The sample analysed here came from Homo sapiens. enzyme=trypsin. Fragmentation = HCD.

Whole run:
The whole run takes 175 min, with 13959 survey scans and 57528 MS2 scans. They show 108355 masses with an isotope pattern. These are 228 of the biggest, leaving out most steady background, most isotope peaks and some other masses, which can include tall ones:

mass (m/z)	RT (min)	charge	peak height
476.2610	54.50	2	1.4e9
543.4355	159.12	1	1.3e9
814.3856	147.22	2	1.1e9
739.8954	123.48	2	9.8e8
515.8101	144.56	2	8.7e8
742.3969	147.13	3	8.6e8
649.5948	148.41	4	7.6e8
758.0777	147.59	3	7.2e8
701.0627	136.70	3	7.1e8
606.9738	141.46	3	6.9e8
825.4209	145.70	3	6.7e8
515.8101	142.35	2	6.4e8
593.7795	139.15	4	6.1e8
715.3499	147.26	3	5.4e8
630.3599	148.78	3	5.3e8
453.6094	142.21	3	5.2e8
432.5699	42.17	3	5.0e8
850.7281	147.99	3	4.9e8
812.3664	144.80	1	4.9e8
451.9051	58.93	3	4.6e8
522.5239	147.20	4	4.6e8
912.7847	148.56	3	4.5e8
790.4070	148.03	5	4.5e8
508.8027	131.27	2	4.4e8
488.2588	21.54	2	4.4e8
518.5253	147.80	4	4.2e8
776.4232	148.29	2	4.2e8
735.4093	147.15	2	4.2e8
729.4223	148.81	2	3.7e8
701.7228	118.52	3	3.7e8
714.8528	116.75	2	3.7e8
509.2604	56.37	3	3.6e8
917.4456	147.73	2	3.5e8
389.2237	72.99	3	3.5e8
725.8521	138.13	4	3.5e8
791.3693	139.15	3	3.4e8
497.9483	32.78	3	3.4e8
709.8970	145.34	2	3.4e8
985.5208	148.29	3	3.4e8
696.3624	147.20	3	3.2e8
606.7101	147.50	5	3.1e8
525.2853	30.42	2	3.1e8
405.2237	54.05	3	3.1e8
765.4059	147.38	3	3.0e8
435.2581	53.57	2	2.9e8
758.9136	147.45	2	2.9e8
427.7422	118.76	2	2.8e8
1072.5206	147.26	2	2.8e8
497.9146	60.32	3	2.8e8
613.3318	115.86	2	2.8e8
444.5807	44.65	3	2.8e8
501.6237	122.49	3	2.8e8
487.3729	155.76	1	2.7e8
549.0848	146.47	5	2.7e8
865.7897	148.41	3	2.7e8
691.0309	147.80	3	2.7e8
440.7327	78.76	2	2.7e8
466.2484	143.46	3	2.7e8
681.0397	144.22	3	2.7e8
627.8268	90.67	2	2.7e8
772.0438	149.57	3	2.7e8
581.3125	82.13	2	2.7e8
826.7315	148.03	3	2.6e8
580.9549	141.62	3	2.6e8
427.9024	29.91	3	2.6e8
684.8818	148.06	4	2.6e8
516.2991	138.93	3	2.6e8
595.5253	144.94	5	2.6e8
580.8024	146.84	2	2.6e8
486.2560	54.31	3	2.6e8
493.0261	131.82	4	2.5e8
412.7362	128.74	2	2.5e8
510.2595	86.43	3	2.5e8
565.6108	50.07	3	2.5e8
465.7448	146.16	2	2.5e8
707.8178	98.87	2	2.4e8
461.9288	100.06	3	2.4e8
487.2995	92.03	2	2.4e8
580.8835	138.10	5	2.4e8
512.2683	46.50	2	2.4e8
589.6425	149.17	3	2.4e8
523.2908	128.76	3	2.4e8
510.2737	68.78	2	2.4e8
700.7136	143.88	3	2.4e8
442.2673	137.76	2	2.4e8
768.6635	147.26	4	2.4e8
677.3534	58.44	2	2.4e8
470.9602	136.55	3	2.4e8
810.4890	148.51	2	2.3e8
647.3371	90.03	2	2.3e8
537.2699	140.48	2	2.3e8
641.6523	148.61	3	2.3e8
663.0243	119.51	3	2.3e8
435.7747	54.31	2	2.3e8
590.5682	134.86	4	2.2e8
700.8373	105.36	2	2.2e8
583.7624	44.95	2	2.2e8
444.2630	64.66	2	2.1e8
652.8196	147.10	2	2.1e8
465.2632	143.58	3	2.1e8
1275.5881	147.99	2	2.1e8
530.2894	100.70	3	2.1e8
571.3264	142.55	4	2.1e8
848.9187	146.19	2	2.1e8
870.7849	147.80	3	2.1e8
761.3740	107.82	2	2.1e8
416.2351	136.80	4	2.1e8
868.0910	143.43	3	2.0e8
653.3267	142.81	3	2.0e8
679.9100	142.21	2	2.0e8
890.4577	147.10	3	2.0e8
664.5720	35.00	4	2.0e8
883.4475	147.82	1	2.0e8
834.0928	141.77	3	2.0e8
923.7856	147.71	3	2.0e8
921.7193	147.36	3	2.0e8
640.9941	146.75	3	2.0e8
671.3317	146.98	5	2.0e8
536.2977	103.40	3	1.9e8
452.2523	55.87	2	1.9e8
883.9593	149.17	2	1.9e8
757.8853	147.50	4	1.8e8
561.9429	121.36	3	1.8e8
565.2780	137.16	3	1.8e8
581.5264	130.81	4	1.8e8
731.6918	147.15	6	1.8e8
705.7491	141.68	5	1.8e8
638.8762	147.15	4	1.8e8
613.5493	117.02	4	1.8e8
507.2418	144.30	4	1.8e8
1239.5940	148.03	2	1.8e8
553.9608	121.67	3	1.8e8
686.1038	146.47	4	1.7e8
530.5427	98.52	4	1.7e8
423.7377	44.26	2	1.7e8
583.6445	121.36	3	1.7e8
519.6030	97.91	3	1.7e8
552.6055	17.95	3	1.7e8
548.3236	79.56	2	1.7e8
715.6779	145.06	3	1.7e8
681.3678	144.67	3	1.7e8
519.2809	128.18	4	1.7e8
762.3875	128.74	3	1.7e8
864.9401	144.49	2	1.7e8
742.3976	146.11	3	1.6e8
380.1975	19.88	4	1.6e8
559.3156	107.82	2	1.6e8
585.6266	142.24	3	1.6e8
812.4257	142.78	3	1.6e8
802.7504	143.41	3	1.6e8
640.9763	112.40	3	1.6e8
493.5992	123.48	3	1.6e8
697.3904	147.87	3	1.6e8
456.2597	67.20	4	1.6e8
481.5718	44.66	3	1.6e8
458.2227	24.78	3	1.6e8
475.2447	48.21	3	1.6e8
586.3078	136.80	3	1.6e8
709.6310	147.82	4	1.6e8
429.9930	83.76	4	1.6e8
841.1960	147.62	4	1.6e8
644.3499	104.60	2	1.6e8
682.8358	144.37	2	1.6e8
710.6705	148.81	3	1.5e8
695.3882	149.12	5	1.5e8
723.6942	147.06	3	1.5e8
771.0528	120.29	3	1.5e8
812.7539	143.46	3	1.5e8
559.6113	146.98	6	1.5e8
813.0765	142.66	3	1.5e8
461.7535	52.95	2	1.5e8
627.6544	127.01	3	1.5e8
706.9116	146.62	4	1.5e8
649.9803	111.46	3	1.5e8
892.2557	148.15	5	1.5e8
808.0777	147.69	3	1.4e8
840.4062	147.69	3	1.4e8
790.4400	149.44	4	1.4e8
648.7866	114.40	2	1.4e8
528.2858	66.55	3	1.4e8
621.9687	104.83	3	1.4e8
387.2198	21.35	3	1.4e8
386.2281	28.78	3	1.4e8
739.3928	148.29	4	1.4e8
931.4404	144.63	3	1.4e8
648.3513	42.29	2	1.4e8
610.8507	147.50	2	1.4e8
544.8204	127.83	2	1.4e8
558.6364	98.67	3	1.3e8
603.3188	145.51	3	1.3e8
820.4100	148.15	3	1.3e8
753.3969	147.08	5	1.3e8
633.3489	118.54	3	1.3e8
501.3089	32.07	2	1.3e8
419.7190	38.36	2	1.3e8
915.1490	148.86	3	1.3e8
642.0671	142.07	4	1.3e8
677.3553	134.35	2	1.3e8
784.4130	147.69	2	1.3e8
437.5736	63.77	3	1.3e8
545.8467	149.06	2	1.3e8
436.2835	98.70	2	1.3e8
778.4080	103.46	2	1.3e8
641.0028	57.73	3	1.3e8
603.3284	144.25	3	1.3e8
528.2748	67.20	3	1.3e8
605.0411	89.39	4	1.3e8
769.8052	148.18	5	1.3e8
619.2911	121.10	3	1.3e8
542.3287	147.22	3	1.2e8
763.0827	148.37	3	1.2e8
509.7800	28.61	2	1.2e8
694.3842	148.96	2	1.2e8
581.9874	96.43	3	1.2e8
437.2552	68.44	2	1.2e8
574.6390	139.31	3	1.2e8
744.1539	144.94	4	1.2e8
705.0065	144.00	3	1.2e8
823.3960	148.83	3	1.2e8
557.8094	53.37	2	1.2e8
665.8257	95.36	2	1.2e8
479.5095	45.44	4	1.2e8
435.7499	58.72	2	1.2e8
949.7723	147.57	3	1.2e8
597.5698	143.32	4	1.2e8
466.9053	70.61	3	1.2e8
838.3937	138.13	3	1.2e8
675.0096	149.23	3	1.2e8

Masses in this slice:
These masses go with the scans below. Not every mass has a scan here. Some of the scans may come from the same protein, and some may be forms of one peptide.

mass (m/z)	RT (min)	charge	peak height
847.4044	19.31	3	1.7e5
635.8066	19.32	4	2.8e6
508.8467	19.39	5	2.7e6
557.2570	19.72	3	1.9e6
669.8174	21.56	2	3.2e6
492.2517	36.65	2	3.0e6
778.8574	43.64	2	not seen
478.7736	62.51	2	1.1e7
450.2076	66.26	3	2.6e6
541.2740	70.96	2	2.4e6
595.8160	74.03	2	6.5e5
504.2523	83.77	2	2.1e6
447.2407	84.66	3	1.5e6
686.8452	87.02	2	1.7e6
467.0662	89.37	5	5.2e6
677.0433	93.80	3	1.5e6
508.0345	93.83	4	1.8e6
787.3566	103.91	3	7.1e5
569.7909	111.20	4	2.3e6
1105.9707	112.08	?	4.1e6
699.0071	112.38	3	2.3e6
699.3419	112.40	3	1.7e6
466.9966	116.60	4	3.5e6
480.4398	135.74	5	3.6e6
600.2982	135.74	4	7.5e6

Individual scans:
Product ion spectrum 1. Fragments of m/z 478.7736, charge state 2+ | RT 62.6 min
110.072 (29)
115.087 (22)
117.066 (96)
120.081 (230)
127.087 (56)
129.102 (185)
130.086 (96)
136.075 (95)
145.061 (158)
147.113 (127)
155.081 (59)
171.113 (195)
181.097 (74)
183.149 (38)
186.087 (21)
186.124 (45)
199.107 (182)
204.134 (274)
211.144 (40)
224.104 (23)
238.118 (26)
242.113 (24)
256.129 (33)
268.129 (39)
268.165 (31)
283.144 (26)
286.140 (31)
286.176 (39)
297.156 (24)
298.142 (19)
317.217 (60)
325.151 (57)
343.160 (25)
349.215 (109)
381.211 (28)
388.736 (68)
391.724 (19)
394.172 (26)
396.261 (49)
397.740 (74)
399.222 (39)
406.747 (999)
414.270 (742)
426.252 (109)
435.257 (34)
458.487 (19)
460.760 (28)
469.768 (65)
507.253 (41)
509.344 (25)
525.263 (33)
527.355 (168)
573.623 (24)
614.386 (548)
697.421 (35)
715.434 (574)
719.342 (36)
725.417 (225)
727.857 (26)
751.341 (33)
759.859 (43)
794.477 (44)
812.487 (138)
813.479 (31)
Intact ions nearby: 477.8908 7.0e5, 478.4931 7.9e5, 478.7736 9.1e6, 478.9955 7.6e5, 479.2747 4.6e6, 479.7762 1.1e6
First choice: SGPTSLPLGK (confidence 0.99)
Ions assigned:
mz,ion
117.07,a2
127.09,int(GP-CO)
129.10,y1-H2O
130.09,y1-NH3
145.06,b2
147.11,y1
155.08,int(GP)
171.11,int(LG)
181.10,int(PT-H2O)
183.15,int(LP-CO)
186.12,y2-H2O
199.11,int(PT)
204.13,y2
211.14,int(LP)
224.10,b3-H2O
238.12,int(GPT-H2O)
242.11,b3
256.13,int(GPT)
268.13,int(PTS-H2O)
268.17,int(PLG)
286.14,int(PTS)
317.22,y3
325.15,b4-H2O
343.16,b4
349.22,y7-H2O^2+
396.26,y4-H2O
397.74,y8-H2O^2+
399.22,int(PTSL)
406.75,y8^2+
414.27,y4
426.25,y9-H2O^2+
435.26,y9^2+
469.77,precursor-H2O^2+
525.26,b6-H2O
527.36,y5
614.39,y6
697.42,y7-H2O
715.43,y7
794.48,y8-H2O
812.49,y8

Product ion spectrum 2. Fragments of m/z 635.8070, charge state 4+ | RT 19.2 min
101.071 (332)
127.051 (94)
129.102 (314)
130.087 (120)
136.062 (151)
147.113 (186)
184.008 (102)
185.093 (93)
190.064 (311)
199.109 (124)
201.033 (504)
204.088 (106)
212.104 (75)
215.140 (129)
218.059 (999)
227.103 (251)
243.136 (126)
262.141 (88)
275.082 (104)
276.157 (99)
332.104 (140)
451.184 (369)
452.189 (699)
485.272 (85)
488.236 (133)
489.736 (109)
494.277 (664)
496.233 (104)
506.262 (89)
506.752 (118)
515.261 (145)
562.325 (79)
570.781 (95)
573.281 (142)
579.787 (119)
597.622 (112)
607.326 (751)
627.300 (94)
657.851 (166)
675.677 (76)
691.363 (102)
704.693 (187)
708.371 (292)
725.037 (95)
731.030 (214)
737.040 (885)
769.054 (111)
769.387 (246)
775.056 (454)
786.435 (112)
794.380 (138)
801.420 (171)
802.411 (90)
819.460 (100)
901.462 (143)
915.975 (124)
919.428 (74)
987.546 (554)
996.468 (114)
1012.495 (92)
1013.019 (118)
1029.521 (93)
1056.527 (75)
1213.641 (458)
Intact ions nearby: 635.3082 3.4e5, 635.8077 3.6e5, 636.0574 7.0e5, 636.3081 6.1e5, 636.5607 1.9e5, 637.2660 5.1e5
First choice: GC[Carbamidomethyl]NPSGHTQSVTTPEPAKEGTKEK (confidence 0.99)
Ions assigned:
mz,ion
101.07,imm(Q)
129.10,y1-H2O
130.09,y1-NH3
147.11,y1
185.09,int(PS)
190.06,a2
199.11,int(TP)
212.10,int(NP)
218.06,b2
227.10,int(PE)
275.08,int(C[Carbamidomethyl]N)
276.16,y2
332.10,b3
485.27,y9-H2O^2+
494.28,y9^2+
562.33,y5
607.33,y11^2+
657.85,y12^2+
675.68,y19^3+
691.36,y6
704.69,y20^3+
708.37,y13^2+
737.04,y21^3+
775.06,y22^3+
801.42,y15^2+
819.46,y7
915.98,y17^2+
987.55,y9
1013.02,y19^2+
1056.53,y20^2+
1213.64,y11

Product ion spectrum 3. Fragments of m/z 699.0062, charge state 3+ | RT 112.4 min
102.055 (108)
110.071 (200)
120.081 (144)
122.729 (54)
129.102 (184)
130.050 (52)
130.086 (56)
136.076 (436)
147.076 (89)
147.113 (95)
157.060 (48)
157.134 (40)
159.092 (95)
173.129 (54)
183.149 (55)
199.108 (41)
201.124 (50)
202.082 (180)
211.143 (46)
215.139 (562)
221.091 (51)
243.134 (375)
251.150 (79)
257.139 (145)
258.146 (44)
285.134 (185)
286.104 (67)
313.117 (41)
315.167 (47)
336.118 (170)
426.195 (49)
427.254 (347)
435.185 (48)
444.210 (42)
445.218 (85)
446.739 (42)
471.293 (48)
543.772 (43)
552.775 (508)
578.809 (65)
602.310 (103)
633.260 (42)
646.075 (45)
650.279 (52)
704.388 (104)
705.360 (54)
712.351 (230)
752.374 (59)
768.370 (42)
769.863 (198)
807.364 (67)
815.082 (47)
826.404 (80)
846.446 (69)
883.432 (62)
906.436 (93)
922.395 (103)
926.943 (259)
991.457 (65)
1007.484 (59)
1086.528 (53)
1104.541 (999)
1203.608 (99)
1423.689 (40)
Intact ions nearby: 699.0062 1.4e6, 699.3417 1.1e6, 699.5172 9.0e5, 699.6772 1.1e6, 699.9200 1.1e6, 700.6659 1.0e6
First choice: LESNLDGYVPTSDSQRWK (confidence 0.99)
Ions assigned:
mz,ion
102.06,imm(E)
129.10,y1-H2O
130.09,y1-NH3
136.08,imm(Y)
147.11,y1
159.09,imm(W)
199.11,int(PT)
202.08,int(SN)
215.14,a2
221.09,int(GY)
243.13,b2
315.17,int(SNL)
336.12,int(DGY)
426.20,b4-H2O
435.19,int(DGYV)
444.21,b4
445.22,y7-NH3^2+
543.77,y9-H2O^2+
552.78,y9^2+
602.31,y10^2+
704.39,y5
712.35,y12^2+
769.86,y13^2+
826.40,y14^2+
883.43,y15^2+
906.44,y7
926.94,y16^2+
991.46,b9
1007.48,y8
1086.53,y9-H2O
1104.54,y9
1203.61,y10
1423.69,y12

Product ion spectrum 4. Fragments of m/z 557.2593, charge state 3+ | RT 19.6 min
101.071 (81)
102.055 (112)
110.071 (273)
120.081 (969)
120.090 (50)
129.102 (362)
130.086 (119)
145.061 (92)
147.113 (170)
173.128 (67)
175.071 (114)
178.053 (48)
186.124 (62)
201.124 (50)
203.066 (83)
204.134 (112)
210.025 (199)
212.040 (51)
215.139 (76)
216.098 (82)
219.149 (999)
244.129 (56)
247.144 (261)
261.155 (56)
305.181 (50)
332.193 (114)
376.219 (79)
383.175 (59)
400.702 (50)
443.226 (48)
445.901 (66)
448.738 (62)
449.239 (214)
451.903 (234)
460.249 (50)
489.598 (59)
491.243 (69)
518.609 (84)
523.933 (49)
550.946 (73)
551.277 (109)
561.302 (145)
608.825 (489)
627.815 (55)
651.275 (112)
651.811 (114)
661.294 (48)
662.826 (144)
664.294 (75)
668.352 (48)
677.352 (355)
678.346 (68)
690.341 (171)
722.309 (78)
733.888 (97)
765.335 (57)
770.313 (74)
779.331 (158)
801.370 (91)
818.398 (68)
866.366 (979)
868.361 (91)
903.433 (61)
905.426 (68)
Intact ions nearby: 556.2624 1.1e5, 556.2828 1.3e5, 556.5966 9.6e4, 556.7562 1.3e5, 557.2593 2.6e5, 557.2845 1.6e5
First choice: SDKAN[Deamidated]FTSQETQGAGK (confidence 0.95)
Ions assigned:
mz,ion
101.07,imm(Q)
102.06,imm(E)
120.08,imm(F)
129.10,y1-H2O
130.09,y1-NH3
147.11,y1
175.07,a2
186.12,y2-H2O
203.07,b2
204.13,y2
332.19,y4
383.18,b7^2+
400.70,y8-H2O^2+
443.23,y5-NH3
460.25,y5
561.30,y6
664.29,b6
690.34,y7
765.34,b7
801.37,y8-NH3
818.40,y8
905.43,y9

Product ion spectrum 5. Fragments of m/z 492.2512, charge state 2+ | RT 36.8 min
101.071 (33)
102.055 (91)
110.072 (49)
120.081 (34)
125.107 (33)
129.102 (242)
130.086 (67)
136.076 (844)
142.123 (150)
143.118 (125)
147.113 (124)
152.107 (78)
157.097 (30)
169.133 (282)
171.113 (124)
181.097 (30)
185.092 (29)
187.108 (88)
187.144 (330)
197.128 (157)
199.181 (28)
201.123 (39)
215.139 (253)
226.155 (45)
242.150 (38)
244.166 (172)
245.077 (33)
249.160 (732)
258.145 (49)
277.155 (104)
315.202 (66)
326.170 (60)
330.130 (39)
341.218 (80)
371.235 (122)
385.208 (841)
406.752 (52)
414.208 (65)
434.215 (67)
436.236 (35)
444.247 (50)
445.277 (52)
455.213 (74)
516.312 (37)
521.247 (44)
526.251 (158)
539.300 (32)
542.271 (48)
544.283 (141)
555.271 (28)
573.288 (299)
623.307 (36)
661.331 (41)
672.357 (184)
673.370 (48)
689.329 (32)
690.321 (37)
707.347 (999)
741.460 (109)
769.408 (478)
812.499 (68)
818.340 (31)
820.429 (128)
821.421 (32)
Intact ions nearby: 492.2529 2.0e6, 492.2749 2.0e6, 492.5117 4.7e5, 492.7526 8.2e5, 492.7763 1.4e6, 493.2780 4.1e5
First choice: YIYNRSPA (confidence 0.95)
Ions assigned:
mz,ion
136.08,imm(Y)
187.11,y2
249.16,a2
277.16,b2
434.22,int(YNR)
521.25,int(YNRS)
544.28,y5
690.32,y6-NH3
707.35,y6
820.43,y7

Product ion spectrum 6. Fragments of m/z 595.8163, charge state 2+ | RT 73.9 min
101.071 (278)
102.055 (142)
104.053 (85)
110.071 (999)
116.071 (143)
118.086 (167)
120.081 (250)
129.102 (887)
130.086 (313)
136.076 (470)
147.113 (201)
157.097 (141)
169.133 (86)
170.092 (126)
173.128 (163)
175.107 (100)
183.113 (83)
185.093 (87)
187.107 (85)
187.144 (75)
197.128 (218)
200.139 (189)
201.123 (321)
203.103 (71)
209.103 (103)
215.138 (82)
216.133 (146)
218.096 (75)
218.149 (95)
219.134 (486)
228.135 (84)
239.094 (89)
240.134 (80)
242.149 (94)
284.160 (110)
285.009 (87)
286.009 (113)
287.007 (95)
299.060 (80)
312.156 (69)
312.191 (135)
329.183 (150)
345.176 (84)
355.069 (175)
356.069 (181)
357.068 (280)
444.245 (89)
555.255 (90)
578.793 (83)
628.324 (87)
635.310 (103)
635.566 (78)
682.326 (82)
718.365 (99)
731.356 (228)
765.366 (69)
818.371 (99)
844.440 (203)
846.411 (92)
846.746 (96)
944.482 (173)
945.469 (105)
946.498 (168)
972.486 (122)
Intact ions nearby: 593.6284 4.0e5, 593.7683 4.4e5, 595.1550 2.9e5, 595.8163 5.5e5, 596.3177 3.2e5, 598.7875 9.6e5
First choice: SKEVESALQTV (confidence 0.99)
Ions assigned:
mz,ion
101.07,imm(Q)
102.06,imm(E)
118.09,y1
201.12,y2-H2O
216.13,b2
219.13,y2
329.18,y3-H2O
345.18,b3
444.25,b4
731.36,b7
844.44,b8

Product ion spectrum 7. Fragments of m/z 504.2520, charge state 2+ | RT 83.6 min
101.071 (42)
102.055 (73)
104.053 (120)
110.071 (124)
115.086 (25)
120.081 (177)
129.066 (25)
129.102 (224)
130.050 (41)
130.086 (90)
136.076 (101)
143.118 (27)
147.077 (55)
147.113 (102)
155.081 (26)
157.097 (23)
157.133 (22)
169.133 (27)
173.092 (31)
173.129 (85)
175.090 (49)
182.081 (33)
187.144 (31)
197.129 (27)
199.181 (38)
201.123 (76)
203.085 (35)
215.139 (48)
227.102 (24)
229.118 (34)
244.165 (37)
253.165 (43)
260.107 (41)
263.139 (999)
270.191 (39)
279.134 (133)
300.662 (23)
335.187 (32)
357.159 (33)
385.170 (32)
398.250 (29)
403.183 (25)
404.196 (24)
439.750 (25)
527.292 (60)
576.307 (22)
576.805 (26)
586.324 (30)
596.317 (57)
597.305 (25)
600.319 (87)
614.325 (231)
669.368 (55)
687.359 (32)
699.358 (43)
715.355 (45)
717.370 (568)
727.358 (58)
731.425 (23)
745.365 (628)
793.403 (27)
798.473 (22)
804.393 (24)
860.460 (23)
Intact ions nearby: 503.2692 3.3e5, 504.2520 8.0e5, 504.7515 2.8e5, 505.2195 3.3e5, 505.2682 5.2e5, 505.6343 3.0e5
First choice: IRQESMPF (confidence 0.95)
Ions assigned:
mz,ion
101.07,imm(Q)
102.06,imm(E)
104.05,imm(M)
120.08,imm(F)
253.17,b2-NH3
263.14,y2
270.19,b2
398.25,b3
527.29,b4
596.32,b5-H2O
614.33,b5
717.37,a6
727.36,b6-H2O
745.37,b6

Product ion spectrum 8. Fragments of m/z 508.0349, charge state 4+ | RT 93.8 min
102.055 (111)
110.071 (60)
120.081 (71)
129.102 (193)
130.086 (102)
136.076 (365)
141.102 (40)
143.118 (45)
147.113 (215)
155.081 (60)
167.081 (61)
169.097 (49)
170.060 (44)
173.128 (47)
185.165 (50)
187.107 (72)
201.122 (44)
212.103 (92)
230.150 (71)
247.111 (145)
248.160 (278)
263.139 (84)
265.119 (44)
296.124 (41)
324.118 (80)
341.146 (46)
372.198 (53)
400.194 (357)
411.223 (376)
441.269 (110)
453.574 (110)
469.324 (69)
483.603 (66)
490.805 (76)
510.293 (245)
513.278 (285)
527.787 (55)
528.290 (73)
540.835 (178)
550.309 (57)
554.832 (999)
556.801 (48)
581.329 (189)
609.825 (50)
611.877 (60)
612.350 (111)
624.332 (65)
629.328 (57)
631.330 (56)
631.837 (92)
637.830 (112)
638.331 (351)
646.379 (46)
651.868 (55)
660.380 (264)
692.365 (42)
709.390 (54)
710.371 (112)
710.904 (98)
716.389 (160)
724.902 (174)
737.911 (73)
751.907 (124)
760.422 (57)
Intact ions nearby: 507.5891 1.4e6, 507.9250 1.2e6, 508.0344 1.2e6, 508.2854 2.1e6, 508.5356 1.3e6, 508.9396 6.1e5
First choice: RNELVIRVQPNEAVYTK (confidence 0.99)
Ions assigned:
mz,ion
102.06,imm(E)
129.10,y1-H2O
130.09,y1-NH3
136.08,imm(Y)
147.11,y1
212.10,int(PN)
230.15,y2-H2O
248.16,y2
263.14,int(VY)
265.12,int(YT)
341.15,int(PNE)
372.20,a3
400.19,b3
411.22,y3
441.27,b7^2+
483.60,b12^3+
490.81,b8^2+
510.29,y4
513.28,b4
554.83,b9^2+
581.33,y5
612.35,b5
651.87,b11-NH3^2+
660.38,b11^2+
692.37,y6-H2O
709.39,y12^2+
710.37,y6
716.39,b12-NH3^2+
724.90,b12^2+
751.91,b13-NH3^2+
760.42,b13^2+

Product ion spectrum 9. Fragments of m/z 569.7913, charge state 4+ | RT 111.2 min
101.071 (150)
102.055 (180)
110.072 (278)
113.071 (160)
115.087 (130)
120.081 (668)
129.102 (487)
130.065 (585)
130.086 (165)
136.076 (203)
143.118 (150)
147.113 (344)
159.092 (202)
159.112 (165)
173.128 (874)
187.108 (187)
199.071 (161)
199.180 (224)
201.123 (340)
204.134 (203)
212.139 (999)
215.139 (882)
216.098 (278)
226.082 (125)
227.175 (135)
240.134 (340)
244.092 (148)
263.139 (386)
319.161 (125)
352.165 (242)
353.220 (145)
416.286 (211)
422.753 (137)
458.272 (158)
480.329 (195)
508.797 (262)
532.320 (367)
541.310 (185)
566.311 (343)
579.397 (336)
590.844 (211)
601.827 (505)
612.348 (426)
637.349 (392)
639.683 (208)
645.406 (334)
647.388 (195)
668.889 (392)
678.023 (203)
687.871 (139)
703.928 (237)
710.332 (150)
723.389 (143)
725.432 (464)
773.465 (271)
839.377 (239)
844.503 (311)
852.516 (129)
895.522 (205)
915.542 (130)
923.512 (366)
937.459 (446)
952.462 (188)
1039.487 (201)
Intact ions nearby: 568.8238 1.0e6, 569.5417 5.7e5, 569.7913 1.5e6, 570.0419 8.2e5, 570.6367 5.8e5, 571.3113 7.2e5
First choice: no confident match

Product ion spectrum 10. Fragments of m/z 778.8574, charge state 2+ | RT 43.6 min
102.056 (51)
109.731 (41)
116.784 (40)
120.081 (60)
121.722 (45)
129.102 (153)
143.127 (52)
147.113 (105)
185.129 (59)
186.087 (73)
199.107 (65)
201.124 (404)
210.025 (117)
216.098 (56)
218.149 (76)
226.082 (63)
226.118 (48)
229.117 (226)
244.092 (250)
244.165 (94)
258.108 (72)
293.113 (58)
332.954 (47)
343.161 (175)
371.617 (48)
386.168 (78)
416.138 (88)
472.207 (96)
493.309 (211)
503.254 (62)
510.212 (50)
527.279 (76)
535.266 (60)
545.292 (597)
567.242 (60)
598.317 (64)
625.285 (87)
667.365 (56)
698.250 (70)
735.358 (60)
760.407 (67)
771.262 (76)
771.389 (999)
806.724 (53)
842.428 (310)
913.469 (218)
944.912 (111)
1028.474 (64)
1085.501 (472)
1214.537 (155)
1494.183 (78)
First choice: DLNEGDAAPEPTEAK (confidence 0.99)
Ions assigned:
mz,ion
102.06,imm(E)
129.10,y1-H2O
147.11,y1
199.11,int(PT)
201.12,a2
216.10,int(NE-CO)
218.15,y2
226.08,int(NE-H2O)
229.12,b2
244.09,int(NE)
258.11,int(DAA)
343.16,b3
416.14,int(NEGD)
472.21,b4
527.28,y5-H2O
545.29,y5
625.29,int(PEPTEA)
698.25,b7-NH3
771.39,y7
842.43,y8
913.47,y9
1028.47,y10
1085.50,y11
1214.54,y12

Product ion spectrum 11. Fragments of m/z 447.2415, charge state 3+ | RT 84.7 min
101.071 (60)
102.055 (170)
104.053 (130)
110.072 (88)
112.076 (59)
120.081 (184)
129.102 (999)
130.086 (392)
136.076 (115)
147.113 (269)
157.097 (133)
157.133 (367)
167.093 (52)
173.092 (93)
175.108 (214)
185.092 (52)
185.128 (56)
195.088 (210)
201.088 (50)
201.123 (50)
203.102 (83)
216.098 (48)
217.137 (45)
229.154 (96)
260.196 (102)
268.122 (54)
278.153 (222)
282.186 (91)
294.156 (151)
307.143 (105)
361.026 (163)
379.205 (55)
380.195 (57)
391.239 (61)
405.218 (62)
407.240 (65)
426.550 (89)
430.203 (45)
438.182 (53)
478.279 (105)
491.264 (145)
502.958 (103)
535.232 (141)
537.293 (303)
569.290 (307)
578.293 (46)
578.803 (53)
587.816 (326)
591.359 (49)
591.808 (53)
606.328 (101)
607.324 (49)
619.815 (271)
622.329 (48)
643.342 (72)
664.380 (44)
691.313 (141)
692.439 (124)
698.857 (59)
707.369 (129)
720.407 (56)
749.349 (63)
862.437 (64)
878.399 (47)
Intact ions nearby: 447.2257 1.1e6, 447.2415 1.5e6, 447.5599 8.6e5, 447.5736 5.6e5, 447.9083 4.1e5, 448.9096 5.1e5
First choice: AIGHVIEEGGVKM (confidence 0.90)
Ions assigned:
mz,ion
102.06,imm(E)
104.05,imm(M)
110.07,imm(H)
157.13,a2
185.13,b2
278.15,y2
294.16,int(GHV)
379.21,b4
407.24,int(IGHV)
478.28,b5
491.26,y5
569.29,y11-H2O^2+
578.29,y11^2+
591.36,b6
720.41,b7
749.35,y7
862.44,y8

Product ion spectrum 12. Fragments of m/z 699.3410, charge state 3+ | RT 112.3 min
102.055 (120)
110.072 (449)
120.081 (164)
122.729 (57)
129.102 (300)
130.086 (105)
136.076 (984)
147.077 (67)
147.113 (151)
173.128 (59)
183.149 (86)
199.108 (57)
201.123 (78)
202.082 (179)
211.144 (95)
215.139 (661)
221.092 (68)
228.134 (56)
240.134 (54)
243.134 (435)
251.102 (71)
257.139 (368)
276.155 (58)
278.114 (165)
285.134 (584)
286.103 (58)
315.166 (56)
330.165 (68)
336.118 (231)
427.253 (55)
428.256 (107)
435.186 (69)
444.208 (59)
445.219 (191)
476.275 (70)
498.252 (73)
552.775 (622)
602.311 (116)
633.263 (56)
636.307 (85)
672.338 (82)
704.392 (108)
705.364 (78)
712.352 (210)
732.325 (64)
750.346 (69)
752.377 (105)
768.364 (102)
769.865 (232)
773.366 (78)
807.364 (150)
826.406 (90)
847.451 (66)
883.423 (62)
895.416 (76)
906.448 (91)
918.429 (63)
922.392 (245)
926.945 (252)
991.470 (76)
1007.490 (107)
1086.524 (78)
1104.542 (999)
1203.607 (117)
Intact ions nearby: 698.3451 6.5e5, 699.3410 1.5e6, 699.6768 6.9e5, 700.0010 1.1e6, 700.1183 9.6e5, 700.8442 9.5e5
First choice: LESNLDGYVPTSDSQRWK isolated at M+1 (confidence 0.99)
Ions assigned:
mz,ion
102.06,imm(E)
129.10,y1-H2O
130.09,y1-NH3
136.08,imm(Y)
147.11,y1
199.11,int(PT)
202.08,int(SN)
215.14,a2
221.09,int(GY)
228.13,int(NL)
243.13,b2
315.17,int(SNL)
330.17,b3
336.12,int(DGY)
435.19,int(DGYV)
444.21,b4
552.78,y9^2+
602.31,y10^2+
712.35,y12^2+
769.87,y13^2+
826.41,y14^2+
883.42,y15^2+
906.45,y7
918.43,y16-NH3^2+
926.95,y16^2+
991.47,b9
1007.49,y8
1086.52,y9-H2O
1104.54,y9
1203.61,y10

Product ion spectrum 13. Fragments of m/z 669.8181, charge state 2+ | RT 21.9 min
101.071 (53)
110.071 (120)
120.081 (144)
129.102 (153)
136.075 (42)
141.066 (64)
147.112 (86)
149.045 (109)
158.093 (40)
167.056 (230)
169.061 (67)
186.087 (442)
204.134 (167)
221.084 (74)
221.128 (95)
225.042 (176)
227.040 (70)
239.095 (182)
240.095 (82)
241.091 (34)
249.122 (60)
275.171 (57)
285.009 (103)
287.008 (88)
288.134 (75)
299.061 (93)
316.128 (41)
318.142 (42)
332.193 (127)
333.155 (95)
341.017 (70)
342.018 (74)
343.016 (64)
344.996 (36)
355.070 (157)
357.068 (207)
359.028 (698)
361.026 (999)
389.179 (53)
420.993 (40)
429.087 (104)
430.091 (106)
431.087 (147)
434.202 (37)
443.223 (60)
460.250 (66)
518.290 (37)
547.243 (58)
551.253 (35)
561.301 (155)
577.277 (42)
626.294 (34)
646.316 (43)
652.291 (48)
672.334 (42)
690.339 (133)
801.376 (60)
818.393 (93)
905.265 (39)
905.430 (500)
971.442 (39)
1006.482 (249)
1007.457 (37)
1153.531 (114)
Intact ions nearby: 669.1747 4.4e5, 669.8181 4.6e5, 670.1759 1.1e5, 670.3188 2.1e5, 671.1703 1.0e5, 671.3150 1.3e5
Against scan 4, the neutral mass is about 331.13 Da lighter. Recurring here: scan 4's y1, y2, y4, y5, y6, y7, y8 and y9. Moved by the same mass: that scan's b6 to 333.16 (b3 here), b7 to 434.20 (b4 here).
First choice: ANFTSQETQGAGK (confidence 0.99)
Ions assigned:
mz,ion
101.07,imm(Q)
120.08,imm(F)
129.10,y1-H2O
147.11,y1
158.09,a2
169.06,b2-NH3
186.09,b2
204.13,y2
275.17,y3
316.13,b3-NH3
332.19,y4
333.16,b3
434.20,b4
443.22,y5-NH3
460.25,y5
561.30,y6
577.28,y11^2+
672.33,y7-H2O
690.34,y7
801.38,y8-NH3
818.39,y8
905.43,y9
1006.48,y10

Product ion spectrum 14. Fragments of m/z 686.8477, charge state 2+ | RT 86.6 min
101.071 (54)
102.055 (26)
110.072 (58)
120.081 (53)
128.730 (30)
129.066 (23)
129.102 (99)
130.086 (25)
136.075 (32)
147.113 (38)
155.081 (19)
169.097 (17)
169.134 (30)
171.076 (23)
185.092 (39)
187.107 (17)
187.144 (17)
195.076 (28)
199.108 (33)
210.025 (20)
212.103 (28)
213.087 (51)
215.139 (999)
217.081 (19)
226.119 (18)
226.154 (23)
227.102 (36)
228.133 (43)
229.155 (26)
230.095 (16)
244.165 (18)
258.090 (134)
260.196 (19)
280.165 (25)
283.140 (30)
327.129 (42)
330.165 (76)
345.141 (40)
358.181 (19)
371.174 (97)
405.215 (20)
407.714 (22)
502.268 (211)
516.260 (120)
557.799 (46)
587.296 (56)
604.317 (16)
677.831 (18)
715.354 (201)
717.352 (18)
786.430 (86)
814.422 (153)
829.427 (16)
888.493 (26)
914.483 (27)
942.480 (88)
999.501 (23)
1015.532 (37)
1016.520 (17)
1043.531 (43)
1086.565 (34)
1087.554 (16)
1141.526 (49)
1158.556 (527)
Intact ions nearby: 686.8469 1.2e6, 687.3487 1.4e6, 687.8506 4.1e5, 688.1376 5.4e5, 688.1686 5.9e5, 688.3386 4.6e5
First choice: RMLDAQVQTDPV (confidence 0.99)
Ions assigned:
mz,ion
101.07,imm(Q)
185.09,int(DP-CO)
213.09,int(DP)
215.14,y2
217.08,int(TD)
228.13,int(QV)
327.13,int(QTD-H2O)
330.17,y3
345.14,int(QTD)
358.18,b6^2+
407.71,b7^2+
516.26,b4
587.30,b5
715.35,b6
786.43,a7
814.42,b7
914.48,a8
942.48,b8
1015.53,a9
1043.53,b9
1141.53,b10-NH3
1158.56,b10

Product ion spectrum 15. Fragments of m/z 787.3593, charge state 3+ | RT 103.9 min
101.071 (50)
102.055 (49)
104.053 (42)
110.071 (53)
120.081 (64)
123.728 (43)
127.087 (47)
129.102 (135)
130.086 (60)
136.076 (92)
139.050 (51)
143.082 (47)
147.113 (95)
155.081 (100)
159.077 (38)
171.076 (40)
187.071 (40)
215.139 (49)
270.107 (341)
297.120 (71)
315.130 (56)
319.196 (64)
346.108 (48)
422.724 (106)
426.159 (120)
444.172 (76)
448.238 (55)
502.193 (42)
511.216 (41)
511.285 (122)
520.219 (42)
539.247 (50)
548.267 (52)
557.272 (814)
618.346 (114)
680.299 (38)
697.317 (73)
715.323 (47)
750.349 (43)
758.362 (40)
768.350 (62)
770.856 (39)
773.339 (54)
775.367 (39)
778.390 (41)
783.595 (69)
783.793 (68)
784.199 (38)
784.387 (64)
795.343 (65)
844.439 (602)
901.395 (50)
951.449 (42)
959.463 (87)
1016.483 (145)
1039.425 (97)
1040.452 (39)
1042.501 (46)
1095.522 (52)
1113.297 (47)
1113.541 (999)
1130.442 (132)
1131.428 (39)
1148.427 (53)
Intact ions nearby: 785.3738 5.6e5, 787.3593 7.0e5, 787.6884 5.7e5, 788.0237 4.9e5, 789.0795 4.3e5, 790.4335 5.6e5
First choice: EGQELGTADC[Carbamidomethyl]SVPGDPEGLETAK (confidence 0.99)
Ions assigned:
mz,ion
101.07,imm(Q)
102.06,a1
127.09,int(PG-CO)
129.10,y1-H2O
130.09,y1-NH3
147.11,y1
155.08,int(PG)
159.08,a2
187.07,b2
270.11,int(PGD)
297.12,b3-H2O
315.13,b3
319.20,y3
422.72,y8^2+
426.16,b4-H2O
444.17,b4
448.24,y4
539.25,b5-H2O
548.27,y11-H2O^2+
557.27,y11^2+
618.35,y6
697.32,b7-H2O
715.32,b7
768.35,b8-H2O
844.44,y8
901.40,b9
959.46,y9
1016.48,y10
1095.52,y11-H2O
1113.54,y11
1130.44,b11-H2O
1131.43,b11-NH3

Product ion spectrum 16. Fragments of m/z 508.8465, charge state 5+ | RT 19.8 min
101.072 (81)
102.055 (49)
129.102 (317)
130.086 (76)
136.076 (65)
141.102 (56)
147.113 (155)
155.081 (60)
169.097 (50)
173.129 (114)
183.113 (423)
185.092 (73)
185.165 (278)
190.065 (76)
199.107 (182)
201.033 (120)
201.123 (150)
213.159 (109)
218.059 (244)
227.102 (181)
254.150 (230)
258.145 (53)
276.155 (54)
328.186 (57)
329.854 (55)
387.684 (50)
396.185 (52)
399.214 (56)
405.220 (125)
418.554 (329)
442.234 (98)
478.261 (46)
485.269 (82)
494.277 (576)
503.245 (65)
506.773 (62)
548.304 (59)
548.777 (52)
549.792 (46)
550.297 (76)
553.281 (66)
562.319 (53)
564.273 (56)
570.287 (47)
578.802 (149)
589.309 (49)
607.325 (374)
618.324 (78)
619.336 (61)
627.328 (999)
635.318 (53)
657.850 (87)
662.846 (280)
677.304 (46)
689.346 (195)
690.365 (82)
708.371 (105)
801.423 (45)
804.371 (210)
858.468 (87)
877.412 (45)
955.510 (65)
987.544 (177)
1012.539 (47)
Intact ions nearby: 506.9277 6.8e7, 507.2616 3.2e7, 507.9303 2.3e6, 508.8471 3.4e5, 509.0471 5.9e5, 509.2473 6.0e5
Same neutral mass as scan 2, at another charge. Shared peaks include scan 2's y2, y5, y9, y9^2+, y11^2+, y12^2+, y13^2+ and y15^2+.
First choice: GC[Carbamidomethyl]NPSGHTQSVTTPEPAKEGTKEK (confidence 0.90)
Ions assigned:
mz,ion
101.07,imm(Q)
102.06,imm(E)
129.10,y1-H2O
130.09,y1-NH3
147.11,y1
190.07,a2
218.06,b2
258.15,y2-H2O
276.16,y2
329.85,y9^3+
405.22,y11^3+
485.27,y9-H2O^2+
494.28,y9^2+
549.79,y10-H2O^2+
562.32,y5
607.33,y11^2+
657.85,y12^2+
708.37,y13^2+
801.42,y15^2+
987.54,y9
Probable co-eluting peptide: VTAPGSGPPAAASGKEK (3+, m/z 508.94): b2 201.12, y5 548.30, b7 570.29, y9 858.47, y11 1012.54

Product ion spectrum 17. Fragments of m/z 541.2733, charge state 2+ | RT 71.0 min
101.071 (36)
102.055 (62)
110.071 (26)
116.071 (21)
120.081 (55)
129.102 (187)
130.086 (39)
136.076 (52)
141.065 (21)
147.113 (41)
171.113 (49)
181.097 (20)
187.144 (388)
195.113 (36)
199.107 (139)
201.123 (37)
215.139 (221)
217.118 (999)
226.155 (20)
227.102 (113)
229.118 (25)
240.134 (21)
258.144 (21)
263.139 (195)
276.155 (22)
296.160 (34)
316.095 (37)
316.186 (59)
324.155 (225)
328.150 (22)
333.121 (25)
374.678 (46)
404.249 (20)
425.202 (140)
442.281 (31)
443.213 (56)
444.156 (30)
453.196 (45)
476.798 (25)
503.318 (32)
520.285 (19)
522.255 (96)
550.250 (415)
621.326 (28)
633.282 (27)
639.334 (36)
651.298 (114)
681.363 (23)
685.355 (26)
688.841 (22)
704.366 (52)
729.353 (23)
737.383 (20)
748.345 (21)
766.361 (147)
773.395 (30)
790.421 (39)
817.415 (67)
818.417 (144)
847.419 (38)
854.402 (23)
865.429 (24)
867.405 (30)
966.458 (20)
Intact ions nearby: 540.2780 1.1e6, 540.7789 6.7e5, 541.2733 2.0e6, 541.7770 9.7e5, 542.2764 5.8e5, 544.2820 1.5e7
First choice: TITPPEPEPT (confidence 0.70)
Ions assigned:
mz,ion
102.06,y1-H2O
187.14,a2
195.11,int(PP)
199.11,y2-H2O
215.14,b2
217.12,y2
227.10,int(PE)
296.16,int(TPP)
316.19,b3
324.16,int(PPE)
328.15,y3-H2O
425.20,y4-H2O
443.21,y4
453.20,int(PEPE)
550.25,int(PPEPE)
621.33,b6-H2O
639.33,b6
651.30,y6-H2O
748.35,y7-H2O
766.36,y7
847.42,b8-H2O
865.43,b8
867.41,y8

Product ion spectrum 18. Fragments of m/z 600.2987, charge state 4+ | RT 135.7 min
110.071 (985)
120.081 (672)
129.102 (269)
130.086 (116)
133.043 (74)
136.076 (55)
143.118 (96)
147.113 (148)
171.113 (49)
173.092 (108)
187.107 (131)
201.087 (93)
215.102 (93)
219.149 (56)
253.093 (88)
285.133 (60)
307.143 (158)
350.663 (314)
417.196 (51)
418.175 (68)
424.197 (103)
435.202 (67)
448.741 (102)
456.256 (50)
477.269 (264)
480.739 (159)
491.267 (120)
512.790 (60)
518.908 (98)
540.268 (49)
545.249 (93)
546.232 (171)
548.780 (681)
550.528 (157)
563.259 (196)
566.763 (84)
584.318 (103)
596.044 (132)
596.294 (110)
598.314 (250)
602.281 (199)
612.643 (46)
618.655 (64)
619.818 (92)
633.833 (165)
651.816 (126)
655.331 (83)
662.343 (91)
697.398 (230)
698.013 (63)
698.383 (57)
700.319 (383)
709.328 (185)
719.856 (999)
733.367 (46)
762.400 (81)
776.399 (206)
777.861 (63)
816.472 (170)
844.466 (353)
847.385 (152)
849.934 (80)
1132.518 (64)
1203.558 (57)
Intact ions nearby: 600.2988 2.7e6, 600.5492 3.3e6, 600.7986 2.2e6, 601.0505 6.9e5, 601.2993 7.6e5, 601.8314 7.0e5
First choice: AEVRLQFHDVAGDIFHQQC[Carbamidomethyl]K (confidence 0.99)
Ions assigned:
mz,ion
110.07,imm(H)
120.08,imm(F)
129.10,y1-H2O
130.09,y1-NH3
133.04,imm(C(cam))
143.12,int(VA-CO)
147.11,y1
171.11,int(VA)
173.09,a2
187.11,int(DV-CO)
201.09,b2
215.10,int(DV)
253.09,int(HD)
285.13,int(FH)
307.14,y2
350.66,y5^2+
418.18,y3-NH3
424.20,y6^2+
435.20,y3
456.26,b4
480.74,y7^2+
491.27,b8^2+
518.91,y13^3+
540.27,b9-NH3^2+
545.25,y4-H2O
546.23,y4-NH3
548.78,b9^2+
563.26,y4
566.76,y9^2+
596.04,precursor-NH3^4+
596.29,precursor-NH3^4+ iso1
598.31,b10^2+
602.28,y10^2+
612.64,b16^3+
633.83,b11^2+
651.82,y11^2+
655.33,b17^3+
662.34,b12^2+
697.40,b6
698.01,b18^3+
700.32,y5
709.33,y12^2+
719.86,b13^2+
733.37,y18^3+
776.40,b14^2+
777.86,y13^2+
816.47,a7
844.47,b7
847.39,y6
849.93,b15^2+
1132.52,y9
1203.56,y10

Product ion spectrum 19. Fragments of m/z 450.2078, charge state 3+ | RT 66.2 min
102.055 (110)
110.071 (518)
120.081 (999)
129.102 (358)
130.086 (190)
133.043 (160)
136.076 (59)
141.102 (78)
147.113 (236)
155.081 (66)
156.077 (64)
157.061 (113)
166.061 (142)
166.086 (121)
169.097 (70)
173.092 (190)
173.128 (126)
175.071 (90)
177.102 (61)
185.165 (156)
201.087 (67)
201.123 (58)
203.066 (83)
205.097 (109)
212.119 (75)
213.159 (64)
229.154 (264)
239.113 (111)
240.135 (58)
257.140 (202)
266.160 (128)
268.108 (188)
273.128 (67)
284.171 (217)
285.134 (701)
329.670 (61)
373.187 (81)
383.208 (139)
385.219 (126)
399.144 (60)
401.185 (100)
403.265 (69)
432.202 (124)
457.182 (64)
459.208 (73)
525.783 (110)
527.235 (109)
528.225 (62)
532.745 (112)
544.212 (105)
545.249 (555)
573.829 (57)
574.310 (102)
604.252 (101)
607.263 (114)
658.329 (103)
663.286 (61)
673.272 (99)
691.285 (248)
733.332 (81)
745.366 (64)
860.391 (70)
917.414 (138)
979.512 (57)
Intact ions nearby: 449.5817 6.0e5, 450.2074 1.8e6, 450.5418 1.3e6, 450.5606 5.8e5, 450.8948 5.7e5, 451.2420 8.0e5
First choice: FHFGDSLC[Carbamidomethyl]THK (confidence 0.99)
Ions assigned:
mz,ion
110.07,imm(H)
120.08,imm(F)
129.10,y1-H2O
130.09,y1-NH3
133.04,imm(C(cam))
147.11,y1
173.13,int(SL-CO)
175.07,int(DS-CO)
177.10,int(FG-CO)
201.12,int(SL)
203.07,int(DS)
205.10,int(FG)
239.11,int(TH)
257.14,a2
266.16,y2-H2O
273.13,y4^2+
284.17,y2
285.13,b2
329.67,y5^2+
373.19,y6^2+
385.22,y3
399.14,int(C[Carbamidomethyl]TH)
401.19,y10^3+
432.20,b3
457.18,int(HFGD)
459.21,y8^2+
527.24,y4-H2O
528.23,y4-NH3
532.75,y9^2+
545.25,y4
604.25,b5
658.33,y5
663.29,a6
673.27,b6-H2O
691.29,b6
745.37,y6
860.39,y7
917.41,y8

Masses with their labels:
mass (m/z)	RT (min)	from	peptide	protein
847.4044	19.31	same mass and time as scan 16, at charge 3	GC[Carbamidomethyl]NPSGHTQSVTTPEPAKEGTKEK	BCAS1
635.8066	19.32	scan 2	GC[Carbamidomethyl]NPSGHTQSVTTPEPAKEGTKEK	BCAS1
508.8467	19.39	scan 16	GC[Carbamidomethyl]NPSGHTQSVTTPEPAKEGTKEK	BCAS1
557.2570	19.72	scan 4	SDKAN[Deamidated]FTSQETQGAGK	BCAS1
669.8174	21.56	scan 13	ANFTSQETQGAGK	BCAS1
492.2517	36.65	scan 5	YIYNRSPA	PMPCB
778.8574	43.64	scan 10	DLNEGDAAPEPTEAK	BCAS1
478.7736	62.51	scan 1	SGPTSLPLGK	BCAS1
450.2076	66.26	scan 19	FHFGDSLC[Carbamidomethyl]THK	PMPCB
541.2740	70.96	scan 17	TITPPEPEPT (uncertain)	BCAS1, if the peptide is right
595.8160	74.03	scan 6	SKEVESALQTV	BCAS1
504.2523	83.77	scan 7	IRQESMPF	SEPTIN3
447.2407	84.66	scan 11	AIGHVIEEGGVKM	SEPTIN3
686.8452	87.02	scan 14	RMLDAQVQTDPV	BCAS1
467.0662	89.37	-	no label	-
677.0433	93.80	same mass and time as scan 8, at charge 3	RNELVIRVQPNEAVYTK	G6PD
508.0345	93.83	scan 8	RNELVIRVQPNEAVYTK	G6PD
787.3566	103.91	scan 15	EGQELGTADC[Carbamidomethyl]SVPGDPEGLETAK	BCAS1
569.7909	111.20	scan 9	no label	-
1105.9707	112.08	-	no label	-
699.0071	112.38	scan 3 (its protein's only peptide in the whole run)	LESNLDGYVPTSDSQRWK	ARC (rests on one peptide)
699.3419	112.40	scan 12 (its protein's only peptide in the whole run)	LESNLDGYVPTSDSQRWK isolated at M+1	ARC (rests on one peptide)
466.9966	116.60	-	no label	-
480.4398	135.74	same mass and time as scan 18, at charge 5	AEVRLQFHDVAGDIFHQQC[Carbamidomethyl]K	G6PD
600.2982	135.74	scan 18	AEVRLQFHDVAGDIFHQQC[Carbamidomethyl]K	G6PD

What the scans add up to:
- Scans 1, 2, 4, 6, 10, 13, 14, 15 and 16: 8 peptides of Breast carcinoma-amplified sequence 1 (BCAS1, O75363). These scans cover residues 250-272, 323-338, 342-375, 406-431 and 564-575 of its 584 residues. Scan 17 may belong here too.
- Scans 5 and 19: 2 peptides of Mitochondrial-processing peptidase subunit beta (PMPCB, O75439). These scans cover residues 258-268 and 457-464 of its 489 residues.
- Scans 7 and 11: 2 peptides of Neuronal-specific septin-3 (SEPTIN3, Q9UH03). These scans cover residues 107-119 and 254-261 of its 358 residues.
- Scans 8 and 18: 2 peptides of Glucose-6-phosphate 1-dehydrogenase (G6PD, P11413). These scans cover residues 367-403 of its 515 residues.